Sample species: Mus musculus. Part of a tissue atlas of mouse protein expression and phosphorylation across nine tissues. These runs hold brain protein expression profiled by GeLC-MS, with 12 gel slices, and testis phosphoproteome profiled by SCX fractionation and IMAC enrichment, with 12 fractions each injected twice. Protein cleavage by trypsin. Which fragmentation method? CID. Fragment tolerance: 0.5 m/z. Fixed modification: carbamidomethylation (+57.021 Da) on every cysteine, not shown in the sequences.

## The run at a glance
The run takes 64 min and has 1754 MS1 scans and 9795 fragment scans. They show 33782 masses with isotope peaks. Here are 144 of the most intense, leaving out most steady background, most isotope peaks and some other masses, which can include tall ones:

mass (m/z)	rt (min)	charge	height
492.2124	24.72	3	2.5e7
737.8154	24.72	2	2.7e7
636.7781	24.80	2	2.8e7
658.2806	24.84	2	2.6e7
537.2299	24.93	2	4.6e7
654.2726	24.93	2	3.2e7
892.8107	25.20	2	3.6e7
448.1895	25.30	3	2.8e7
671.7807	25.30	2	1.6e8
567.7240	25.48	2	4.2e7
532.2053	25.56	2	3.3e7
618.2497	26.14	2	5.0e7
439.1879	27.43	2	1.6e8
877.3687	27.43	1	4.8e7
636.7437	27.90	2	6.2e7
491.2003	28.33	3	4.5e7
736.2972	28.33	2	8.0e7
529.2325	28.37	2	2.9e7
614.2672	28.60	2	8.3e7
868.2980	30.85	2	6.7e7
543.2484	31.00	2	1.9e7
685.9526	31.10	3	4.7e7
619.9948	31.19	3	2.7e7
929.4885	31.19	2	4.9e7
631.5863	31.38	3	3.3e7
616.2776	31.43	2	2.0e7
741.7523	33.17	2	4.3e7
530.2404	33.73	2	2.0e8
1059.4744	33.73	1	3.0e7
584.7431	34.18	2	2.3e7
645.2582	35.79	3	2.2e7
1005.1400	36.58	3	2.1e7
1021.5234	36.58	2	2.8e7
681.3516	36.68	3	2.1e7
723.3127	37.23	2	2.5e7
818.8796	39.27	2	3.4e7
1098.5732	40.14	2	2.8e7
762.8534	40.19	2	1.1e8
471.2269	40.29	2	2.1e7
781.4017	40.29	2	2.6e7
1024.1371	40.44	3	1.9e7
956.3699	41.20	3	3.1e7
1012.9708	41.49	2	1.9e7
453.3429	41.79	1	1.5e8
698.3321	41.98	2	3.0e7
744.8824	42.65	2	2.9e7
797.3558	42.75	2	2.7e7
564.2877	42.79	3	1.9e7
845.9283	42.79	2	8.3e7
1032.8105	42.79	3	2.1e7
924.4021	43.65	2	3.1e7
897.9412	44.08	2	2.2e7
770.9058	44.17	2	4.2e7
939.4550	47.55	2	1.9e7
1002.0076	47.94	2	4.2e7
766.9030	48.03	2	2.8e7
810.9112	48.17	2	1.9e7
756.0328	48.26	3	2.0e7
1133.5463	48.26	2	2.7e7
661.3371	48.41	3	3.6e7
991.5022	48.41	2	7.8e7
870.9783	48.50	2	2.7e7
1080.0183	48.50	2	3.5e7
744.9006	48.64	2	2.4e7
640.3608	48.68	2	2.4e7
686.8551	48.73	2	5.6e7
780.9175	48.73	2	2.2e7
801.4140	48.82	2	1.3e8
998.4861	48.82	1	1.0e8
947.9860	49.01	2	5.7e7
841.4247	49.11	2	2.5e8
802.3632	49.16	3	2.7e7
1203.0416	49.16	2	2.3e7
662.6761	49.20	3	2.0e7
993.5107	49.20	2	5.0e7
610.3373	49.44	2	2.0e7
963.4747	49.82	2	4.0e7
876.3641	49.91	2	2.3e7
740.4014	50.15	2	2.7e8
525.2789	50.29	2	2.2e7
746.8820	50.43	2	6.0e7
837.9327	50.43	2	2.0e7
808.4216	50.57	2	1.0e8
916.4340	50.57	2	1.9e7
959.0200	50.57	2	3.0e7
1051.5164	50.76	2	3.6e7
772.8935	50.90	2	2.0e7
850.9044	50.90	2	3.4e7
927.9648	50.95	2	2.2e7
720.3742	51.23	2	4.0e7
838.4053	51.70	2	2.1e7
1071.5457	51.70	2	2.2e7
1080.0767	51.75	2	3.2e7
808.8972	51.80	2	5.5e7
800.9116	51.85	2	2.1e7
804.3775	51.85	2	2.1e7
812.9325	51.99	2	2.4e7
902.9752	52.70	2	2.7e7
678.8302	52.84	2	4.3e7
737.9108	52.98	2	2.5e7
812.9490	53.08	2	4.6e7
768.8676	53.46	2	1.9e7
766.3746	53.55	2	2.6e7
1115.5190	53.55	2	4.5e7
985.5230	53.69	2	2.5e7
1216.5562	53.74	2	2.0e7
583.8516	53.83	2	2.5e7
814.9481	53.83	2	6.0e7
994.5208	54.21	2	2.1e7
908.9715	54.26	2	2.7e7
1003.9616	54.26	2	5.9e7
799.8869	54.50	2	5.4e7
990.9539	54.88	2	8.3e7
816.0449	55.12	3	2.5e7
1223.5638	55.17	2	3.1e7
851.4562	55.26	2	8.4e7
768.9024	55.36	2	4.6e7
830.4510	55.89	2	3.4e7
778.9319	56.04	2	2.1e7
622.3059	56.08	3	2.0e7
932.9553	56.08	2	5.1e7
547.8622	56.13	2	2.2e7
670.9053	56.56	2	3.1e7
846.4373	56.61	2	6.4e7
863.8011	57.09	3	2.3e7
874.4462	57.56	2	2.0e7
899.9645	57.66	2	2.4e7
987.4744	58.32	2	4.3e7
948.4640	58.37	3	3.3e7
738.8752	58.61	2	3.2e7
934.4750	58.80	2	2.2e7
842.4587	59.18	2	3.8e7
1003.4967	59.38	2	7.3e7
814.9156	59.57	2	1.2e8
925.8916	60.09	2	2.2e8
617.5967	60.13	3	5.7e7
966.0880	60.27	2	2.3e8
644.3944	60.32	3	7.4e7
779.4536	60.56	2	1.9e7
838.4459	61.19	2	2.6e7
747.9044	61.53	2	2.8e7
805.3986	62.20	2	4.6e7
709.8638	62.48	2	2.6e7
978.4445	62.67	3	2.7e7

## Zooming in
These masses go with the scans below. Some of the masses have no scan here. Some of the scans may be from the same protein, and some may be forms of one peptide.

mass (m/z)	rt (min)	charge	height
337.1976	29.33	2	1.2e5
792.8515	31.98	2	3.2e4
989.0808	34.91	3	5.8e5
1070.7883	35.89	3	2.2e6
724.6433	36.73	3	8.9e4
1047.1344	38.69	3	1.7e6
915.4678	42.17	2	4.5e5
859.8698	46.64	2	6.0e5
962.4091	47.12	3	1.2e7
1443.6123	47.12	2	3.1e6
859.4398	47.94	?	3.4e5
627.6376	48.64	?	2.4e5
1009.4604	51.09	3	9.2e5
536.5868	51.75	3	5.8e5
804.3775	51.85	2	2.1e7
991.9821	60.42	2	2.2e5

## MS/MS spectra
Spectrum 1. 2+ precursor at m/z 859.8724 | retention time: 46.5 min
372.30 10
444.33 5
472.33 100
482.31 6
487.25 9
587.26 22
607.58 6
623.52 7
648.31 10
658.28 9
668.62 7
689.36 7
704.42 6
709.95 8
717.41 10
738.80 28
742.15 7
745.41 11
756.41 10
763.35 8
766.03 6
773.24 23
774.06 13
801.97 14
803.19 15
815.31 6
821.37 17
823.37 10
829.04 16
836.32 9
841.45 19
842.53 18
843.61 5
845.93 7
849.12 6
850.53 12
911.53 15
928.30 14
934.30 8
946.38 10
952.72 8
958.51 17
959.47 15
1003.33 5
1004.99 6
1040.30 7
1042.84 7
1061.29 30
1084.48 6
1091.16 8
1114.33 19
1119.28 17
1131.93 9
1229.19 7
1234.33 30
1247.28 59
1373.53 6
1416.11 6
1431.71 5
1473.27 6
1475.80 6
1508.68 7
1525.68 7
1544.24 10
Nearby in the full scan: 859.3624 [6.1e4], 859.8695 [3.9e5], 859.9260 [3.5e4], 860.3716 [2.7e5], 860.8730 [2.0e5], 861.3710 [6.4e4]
Annotated peaks: y4 = 472.33, y5 +D = 587.26, y6 +A = 658.28, y7 +D = 773.24, y9 +CW = 1119.28, y10 +D = 1234.33, y12++ +LE = 738.80, b7 = 946.38, b8 +D = 1061.29, b10 +AD = 1247.28, b6-H2O = 742.15, b7-H2O = 928.30, b9-H2O = 1114.33, p-H2O++ = 850.53, y7 iso1 = 774.06
Best hit: ELLEDCWDADPEAR [near certain]

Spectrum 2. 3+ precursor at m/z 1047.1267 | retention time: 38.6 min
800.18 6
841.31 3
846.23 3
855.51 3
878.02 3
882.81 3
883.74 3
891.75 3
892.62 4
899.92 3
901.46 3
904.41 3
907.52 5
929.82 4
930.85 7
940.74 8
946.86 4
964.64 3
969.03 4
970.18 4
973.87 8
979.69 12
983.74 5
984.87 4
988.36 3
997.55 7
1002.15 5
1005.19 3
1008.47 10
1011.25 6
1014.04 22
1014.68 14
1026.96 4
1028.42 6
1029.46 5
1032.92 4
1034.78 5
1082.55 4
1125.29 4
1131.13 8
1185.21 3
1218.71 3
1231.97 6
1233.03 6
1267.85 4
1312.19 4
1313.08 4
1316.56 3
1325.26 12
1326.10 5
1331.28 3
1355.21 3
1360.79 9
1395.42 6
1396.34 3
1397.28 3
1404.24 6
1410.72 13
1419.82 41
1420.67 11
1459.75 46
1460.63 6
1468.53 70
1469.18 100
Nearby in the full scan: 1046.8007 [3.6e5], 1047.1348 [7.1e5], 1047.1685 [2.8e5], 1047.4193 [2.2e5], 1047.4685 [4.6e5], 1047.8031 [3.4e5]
Annotated peaks: b9 = 997.55, b24++ = 1325.26, b25++ +A = 1360.79, b23-H3PO4++ = 1218.71, b26-H3PO4++ = 1355.21, b27-H3PO4++ = 1419.82, b27-H2O++ = 1459.75, b27+++ or b9-H2O = 979.69, b27++ or b28-H3PO4++ = 1468.53
Best hit: VPTTVEDRVSDCT(+79.97)PAVEKPVSDADASEPS at M+1 [likely]; alternatively VPTTVEDRVS(+79.97)DCTPAVEKPVSDADASEPS at M+1 [long shot]; alternatively VPTT(+79.97)VEDRVSDCTPAVEKPVSDADASEPS at M+1 [long shot]
Localization is not certain.

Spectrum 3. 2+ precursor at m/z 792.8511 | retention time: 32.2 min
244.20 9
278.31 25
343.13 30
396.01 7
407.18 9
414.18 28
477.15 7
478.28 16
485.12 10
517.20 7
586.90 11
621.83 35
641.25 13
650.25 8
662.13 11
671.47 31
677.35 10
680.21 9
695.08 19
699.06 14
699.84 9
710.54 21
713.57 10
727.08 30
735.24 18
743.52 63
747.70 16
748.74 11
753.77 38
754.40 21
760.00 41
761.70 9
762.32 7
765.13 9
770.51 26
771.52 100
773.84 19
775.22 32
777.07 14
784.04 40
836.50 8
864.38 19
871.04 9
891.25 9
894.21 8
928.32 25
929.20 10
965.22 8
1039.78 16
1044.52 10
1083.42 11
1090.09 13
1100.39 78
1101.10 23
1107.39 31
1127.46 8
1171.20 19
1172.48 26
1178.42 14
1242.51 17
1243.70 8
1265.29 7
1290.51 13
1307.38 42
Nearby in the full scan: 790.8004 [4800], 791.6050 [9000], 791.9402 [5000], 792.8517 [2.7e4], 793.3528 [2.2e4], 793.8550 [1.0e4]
Annotated peaks: y3 +EMK = 407.18, y4 +A = 478.28, y8 = 928.32, y10 +GD = 1100.39, y12 +AA = 1242.51, y12++ = 621.83, y13++ +V = 671.47, b3 +(+43.01)-AEV = 343.13, b4 +A = 414.18, b5 +A = 485.12, b9 = 891.25, b11 +TD = 1107.39, b12 +A = 1178.42, b13 +E = 1307.38, y10-NH3 = 1083.42, p-H2O++ = 784.04, y8 iso1 = 929.20, y12 iso1 = 1243.70
Best hit: (+43.01)-AEVAAGDHPTDAEMK [very likely]

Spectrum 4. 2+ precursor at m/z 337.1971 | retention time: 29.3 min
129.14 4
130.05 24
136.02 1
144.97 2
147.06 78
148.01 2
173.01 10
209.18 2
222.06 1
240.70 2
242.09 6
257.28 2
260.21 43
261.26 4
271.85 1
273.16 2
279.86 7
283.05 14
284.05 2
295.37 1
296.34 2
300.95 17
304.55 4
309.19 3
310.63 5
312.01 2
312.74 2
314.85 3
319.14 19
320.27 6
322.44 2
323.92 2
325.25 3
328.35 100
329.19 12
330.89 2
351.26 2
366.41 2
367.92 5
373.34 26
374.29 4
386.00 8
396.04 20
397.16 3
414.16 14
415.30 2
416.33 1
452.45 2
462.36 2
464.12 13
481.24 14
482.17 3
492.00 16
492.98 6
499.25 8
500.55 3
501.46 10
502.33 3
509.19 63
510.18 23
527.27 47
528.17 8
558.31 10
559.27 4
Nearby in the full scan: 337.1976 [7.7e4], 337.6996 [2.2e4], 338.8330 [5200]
Annotated peaks: none
Best hit: unknown

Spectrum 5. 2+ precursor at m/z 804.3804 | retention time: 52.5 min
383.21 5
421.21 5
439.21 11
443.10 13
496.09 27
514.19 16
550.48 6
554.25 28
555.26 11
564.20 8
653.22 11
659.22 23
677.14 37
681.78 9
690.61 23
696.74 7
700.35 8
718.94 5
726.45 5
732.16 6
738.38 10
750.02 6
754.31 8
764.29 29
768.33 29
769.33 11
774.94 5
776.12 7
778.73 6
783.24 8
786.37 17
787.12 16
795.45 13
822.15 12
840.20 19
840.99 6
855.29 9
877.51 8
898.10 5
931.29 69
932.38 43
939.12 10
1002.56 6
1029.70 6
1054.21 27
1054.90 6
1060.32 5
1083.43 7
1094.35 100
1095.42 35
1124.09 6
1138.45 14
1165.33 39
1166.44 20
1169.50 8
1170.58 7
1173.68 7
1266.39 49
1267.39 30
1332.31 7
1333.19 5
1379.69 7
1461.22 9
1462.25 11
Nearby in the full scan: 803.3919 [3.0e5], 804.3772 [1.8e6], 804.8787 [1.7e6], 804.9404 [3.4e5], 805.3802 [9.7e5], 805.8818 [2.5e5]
Annotated peaks: y3 +YEK = 439.21, y4 +D = 554.25, y5 +V = 653.22, y6 +D = 768.33, y7 +Y = 931.29, y8 +Y = 1094.35, y9 +A = 1165.33, y10 +T = 1266.39, y11 +L = 1379.69, b4 = 443.10, b5 +A = 514.19, b6 +Y = 677.14, b7 +Y = 840.20, b9 +DV = 1054.21, b10 +D = 1169.50, b11 +Y = 1332.31, y3-H2O = 421.21, b5-H2O = 496.09, b6-H2O = 659.22, b7-H2O = 822.15, p-H2O++ = 795.45, y4 iso1 = 555.26, y6 iso1 = 769.33, y7 iso1 = 932.38, y8 iso1 = 1095.42, y9 iso1 = 1166.44, b10 iso1 = 1170.58, y10 iso1 = 1267.39, b11 iso1 = 1333.19
Best hit: DLLTAYYDVDYEK [near certain]

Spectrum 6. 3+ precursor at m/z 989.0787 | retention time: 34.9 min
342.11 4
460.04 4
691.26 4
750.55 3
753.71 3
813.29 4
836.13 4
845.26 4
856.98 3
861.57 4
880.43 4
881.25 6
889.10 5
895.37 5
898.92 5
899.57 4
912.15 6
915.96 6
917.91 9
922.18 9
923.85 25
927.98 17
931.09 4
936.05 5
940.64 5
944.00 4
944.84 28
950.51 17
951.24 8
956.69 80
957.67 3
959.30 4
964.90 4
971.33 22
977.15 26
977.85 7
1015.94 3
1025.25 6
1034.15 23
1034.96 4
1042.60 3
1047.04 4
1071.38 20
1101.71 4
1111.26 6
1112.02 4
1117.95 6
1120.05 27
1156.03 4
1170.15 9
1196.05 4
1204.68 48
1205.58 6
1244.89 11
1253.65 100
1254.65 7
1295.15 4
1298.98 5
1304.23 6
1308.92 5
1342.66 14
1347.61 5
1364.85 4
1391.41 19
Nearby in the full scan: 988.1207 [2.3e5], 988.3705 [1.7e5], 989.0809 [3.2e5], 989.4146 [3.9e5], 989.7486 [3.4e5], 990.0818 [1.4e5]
Annotated peaks: none
Best hit: unidentified

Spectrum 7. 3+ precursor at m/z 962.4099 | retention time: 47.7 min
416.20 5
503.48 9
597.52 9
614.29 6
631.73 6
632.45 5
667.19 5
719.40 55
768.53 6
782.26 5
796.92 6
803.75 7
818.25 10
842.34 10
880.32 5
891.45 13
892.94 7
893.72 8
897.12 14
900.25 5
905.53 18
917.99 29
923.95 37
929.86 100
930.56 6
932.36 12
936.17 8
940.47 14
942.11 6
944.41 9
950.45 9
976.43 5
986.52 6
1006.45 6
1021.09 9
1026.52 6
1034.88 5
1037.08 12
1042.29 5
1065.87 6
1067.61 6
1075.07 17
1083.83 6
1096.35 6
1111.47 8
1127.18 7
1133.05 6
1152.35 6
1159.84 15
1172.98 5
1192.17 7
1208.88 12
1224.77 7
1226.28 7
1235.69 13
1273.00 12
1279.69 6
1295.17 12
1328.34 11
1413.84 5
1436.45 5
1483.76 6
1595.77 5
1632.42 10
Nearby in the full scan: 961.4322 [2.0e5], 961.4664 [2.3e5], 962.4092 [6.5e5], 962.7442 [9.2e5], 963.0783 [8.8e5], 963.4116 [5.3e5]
Annotated peaks: y3 +LQR = 416.20, y4 +S = 503.48, y5 +E = 632.45, y6 +S = 719.40, y8 +SV = 905.53, y9 +T = 1006.45, y18++ = 1067.61, y21++ +PSV = 1208.88, y22++ +K = 1273.00, b16++ = 940.47, b21++ = 1192.17, b22++ +S = 1235.69, y5-H2O = 614.29, y20-H3PO4++ = 1111.47, y23-H2O++ = 1328.34, b16-H3PO4++ = 891.45, b17-H3PO4++ = 942.11, b19-H2O++ = 1075.07, b14++ or y7 = 818.25, p-H3PO4+++ = 929.86
Best hit: VLQKPSVFGS(+79.97)DS(+79.97)DDDETSVSESLQR [toss-up]; alternatively VLQKPS(+79.97)VFGS(+79.97)DSDDDETSVSESLQR [long shot]; alternatively VLQKPS(+79.97)VFGSDS(+79.97)DDDETSVSESLQR [long shot]
Localization is not certain.

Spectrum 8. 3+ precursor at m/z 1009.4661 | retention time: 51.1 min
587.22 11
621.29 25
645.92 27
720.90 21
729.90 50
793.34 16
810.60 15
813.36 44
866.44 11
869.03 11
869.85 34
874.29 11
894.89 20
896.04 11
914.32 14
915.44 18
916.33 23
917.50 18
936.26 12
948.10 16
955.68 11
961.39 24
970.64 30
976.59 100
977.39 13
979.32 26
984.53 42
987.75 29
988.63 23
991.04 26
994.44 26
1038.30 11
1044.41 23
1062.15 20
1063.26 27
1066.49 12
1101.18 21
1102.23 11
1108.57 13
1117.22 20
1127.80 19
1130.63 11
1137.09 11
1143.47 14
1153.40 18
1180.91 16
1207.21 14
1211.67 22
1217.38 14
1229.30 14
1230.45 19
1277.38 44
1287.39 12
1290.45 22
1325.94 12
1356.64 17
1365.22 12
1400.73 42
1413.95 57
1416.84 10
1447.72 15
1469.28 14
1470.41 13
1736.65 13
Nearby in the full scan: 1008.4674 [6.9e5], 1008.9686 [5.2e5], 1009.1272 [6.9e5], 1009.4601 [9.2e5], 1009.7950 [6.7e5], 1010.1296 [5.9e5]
Annotated peaks: y5 = 621.29, y7 +GD = 793.34, y12 = 1290.45, y12++ = 645.92, y14++ +PA = 729.90, y15++ +S(+79.97) = 813.36, y16++ +L = 869.85, y17++ +R = 948.10, y19++ +VE = 1062.15, y22++ +AEV = 1211.67, y23++ +M = 1277.38, y26++ +DSA = 1413.95, b13 = 1400.73, b20++ = 1066.49, b21++ +T = 1117.22, b6-NH3 = 587.22, b10-H2O = 984.53, p-H3PO4+++ = 976.59
Best hit: AQDSAMAEVVERLS(+79.97)PAPSVLTGDGCEQK at M+1 [very likely]

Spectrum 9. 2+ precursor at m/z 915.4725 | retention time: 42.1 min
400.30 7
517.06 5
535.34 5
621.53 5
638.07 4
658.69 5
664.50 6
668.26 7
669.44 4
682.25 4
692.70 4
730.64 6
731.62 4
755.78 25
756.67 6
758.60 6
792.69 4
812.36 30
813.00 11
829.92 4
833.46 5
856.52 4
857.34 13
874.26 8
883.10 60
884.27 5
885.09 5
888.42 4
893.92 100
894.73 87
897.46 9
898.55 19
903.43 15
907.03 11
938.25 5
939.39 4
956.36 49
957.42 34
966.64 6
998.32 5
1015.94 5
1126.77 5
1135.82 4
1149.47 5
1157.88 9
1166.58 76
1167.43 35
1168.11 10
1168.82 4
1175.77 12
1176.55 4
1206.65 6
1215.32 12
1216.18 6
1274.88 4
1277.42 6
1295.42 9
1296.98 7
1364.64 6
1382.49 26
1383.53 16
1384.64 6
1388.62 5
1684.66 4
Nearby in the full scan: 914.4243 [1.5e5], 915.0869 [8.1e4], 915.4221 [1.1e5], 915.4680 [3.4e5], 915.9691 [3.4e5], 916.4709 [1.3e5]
Annotated peaks: y4 = 400.30, y9 = 956.36, y11 +PI = 1166.58, y12 +E = 1295.42, y13 +S = 1382.49, y14++ +K = 755.78, y15++ +L = 812.36, b7 = 874.26, y9-H2O = 938.25, y11-NH3 = 1149.47, y12-H2O = 1277.42, y13-H2O = 1364.64, b4-H2O = 517.06, b7-NH3 = 857.34, y9 iso1 = 957.42, y11 iso1 = 1167.43, y13 iso1 = 1383.53
Best hit: (+43.01)-YLKSEPIPESNEGPVK [very likely]

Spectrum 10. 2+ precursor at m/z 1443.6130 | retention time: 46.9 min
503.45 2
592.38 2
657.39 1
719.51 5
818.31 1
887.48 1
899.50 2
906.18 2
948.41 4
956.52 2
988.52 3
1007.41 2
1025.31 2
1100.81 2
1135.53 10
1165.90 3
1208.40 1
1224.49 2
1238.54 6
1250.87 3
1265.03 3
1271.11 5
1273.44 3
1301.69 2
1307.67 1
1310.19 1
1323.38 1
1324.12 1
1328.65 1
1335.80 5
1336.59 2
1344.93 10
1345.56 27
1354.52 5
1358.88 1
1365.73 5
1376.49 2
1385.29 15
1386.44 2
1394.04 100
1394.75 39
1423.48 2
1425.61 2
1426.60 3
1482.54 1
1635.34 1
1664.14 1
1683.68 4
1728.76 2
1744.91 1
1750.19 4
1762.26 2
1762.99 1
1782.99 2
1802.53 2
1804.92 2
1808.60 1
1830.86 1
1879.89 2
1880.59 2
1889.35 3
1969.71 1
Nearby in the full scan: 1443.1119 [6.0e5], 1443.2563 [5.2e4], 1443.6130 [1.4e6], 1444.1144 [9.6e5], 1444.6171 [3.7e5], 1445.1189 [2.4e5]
Annotated peaks: y4 = 503.45, y6 +SE = 719.51, y10 = 1135.53, y11 +D = 1250.87, y12 +D = 1365.73, b11 = 1238.54, b16 = 1879.89, y9-H2O = 988.52, y24-H3PO4++ = 1344.93, b12-H3PO4 = 1307.67, p-H3PO4++ = 1394.04
Best hit: VLQKPSVFGS(+79.97)DS(+79.97)DDDETSVSESLQR at M+1 [very likely]; alternatively VLQKPS(+79.97)VFGSDS(+79.97)DDDETSVSESLQR at M+1 [long shot]
Localization is not certain.

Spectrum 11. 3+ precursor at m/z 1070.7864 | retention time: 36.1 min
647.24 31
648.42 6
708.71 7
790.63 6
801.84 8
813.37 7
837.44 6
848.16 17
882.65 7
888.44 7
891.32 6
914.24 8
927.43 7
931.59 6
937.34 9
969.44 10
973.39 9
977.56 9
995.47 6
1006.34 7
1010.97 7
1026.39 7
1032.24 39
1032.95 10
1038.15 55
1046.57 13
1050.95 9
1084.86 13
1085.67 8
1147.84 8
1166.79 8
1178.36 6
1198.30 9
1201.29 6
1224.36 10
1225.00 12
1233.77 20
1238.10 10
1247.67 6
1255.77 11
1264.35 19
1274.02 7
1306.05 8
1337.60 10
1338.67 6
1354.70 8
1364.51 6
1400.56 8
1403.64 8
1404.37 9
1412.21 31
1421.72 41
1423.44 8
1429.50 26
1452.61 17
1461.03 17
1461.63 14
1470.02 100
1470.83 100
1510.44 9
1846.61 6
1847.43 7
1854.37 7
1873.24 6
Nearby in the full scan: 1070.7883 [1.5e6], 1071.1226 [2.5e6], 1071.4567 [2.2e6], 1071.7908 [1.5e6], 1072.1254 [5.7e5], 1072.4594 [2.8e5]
Annotated peaks: y5 = 647.24, y14 = 1510.44, y16++ +PS = 848.16, y17++ +S = 891.32, y23++ = 1178.36, y28++ = 1470.83, b14 = 1429.50, b19++ = 937.34, b28++ = 1412.21, b29++ +D = 1470.02, y9-H2O = 969.44, b8-H2O = 837.44, b10-H3PO4 = 995.47, b17-H3PO4++ = 801.84, b20-H3PO4++ = 931.59, b24-H3PO4++ = 1147.84, b25-H3PO4++ = 1198.30, b25-H2O++ = 1238.10, b26-H3PO4++ = 1233.77, b28-H2O++ = 1403.64, b29-H2O++ = 1461.03, y21-NH3++ or y21-H2O++ = 1050.95, p-H3PO4+++ = 1038.15, y5 iso1 = 648.42
Best hit: AAKPCPTEAS(+79.97)PPAASPSGDSS(+79.97)PPATAPYDPR [likely]; alternatively AAKPCPT(+79.97)EASPPAASPSGDSS(+79.97)PPATAPYDPR [long shot]; alternatively AAKPCPTEAS(+79.97)PPAASPSGDS(+79.97)SPPATAPYDPR [long shot]; alternatively AAKPCPTEASPPAAS(+79.97)PSGDSS(+79.97)PPATAPYDPR [long shot]
Localization is not certain.

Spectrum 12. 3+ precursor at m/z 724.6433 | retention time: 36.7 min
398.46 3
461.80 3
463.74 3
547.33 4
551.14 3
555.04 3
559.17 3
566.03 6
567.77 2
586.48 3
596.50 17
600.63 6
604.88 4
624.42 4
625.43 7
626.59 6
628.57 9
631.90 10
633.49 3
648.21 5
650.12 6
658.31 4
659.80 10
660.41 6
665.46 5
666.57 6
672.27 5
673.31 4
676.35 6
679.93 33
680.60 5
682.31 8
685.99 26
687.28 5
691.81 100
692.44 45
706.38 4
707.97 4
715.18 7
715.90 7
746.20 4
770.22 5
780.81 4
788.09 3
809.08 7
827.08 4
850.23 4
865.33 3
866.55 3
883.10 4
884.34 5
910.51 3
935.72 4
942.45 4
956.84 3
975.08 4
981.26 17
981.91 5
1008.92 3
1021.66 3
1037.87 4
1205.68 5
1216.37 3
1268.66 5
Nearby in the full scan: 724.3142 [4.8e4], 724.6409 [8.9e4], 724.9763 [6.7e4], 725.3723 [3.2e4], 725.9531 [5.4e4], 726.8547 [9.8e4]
Annotated peaks: y8 = 809.08, y11++ +PDI = 567.77, y12++ +G = 596.50, y13++ +A = 631.90, b9 = 981.26, b18++ = 942.45, y12-H3PO4++ = 547.33, b13-H3PO4++ = 633.49, b16-H3PO4++ = 780.81, b13++ or b6 = 682.31, p-H3PO4+++ = 691.81
Best hit: S(+79.97)AASREDLAGPDIGAS(+79.97)PQGGR [toss-up]; alternatively SAAS(+79.97)REDLAGPDIGAS(+79.97)PQGGR [long shot]
Localization is not certain.

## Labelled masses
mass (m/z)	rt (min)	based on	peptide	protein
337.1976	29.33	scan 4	unlabelled	-
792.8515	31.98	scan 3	(+43.01)-AEVAAGDHPTDAEMK	Fkbp4
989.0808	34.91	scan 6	unlabelled	-
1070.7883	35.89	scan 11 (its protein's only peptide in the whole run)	AAKPCPTEAS(+79.97)PPAASPSGDSS(+79.97)PPATAPYDPR (site uncertain)	Zc3h4 (rests on one peptide)
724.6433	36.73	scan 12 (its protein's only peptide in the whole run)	S(+79.97)AASREDLAGPDIGAS(+79.97)PQGGR (site uncertain)	Ralgps2 (rests on one peptide)
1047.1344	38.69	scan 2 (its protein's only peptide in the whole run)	VPTTVEDRVSDCT(+79.97)PAVEKPVSDADASEPS at M+1 (site uncertain)	Gorasp2 (rests on one peptide)
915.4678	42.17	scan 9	(+43.01)-YLKSEPIPESNEGPVK	Pdia3
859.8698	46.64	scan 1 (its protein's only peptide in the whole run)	ELLEDCWDADPEAR	Amhr2 (rests on one peptide)
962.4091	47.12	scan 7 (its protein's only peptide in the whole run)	VLQKPSVFGS(+79.97)DS(+79.97)DDDETSVSESLQR (site uncertain)	Nsrp1 (rests on one peptide)
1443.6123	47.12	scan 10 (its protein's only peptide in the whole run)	VLQKPSVFGS(+79.97)DS(+79.97)DDDETSVSESLQR at M+1 (site uncertain)	Nsrp1 (rests on one peptide)
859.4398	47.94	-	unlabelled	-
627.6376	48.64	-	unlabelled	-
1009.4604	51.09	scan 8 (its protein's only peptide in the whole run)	AQDSAMAEVVERLS(+79.97)PAPSVLTGDGCEQK at M+1	Usp42 (rests on one peptide)
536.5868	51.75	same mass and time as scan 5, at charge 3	DLLTAYYDVDYEK	Pdia3
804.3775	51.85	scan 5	DLLTAYYDVDYEK	Pdia3
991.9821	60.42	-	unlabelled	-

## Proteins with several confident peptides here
- Scans 5 and 9: 2 peptides of Protein disulfide-isomerase A3 (Pdia3, P27773). These scans cover residues 259-271 and 364-379 of its 505 residues.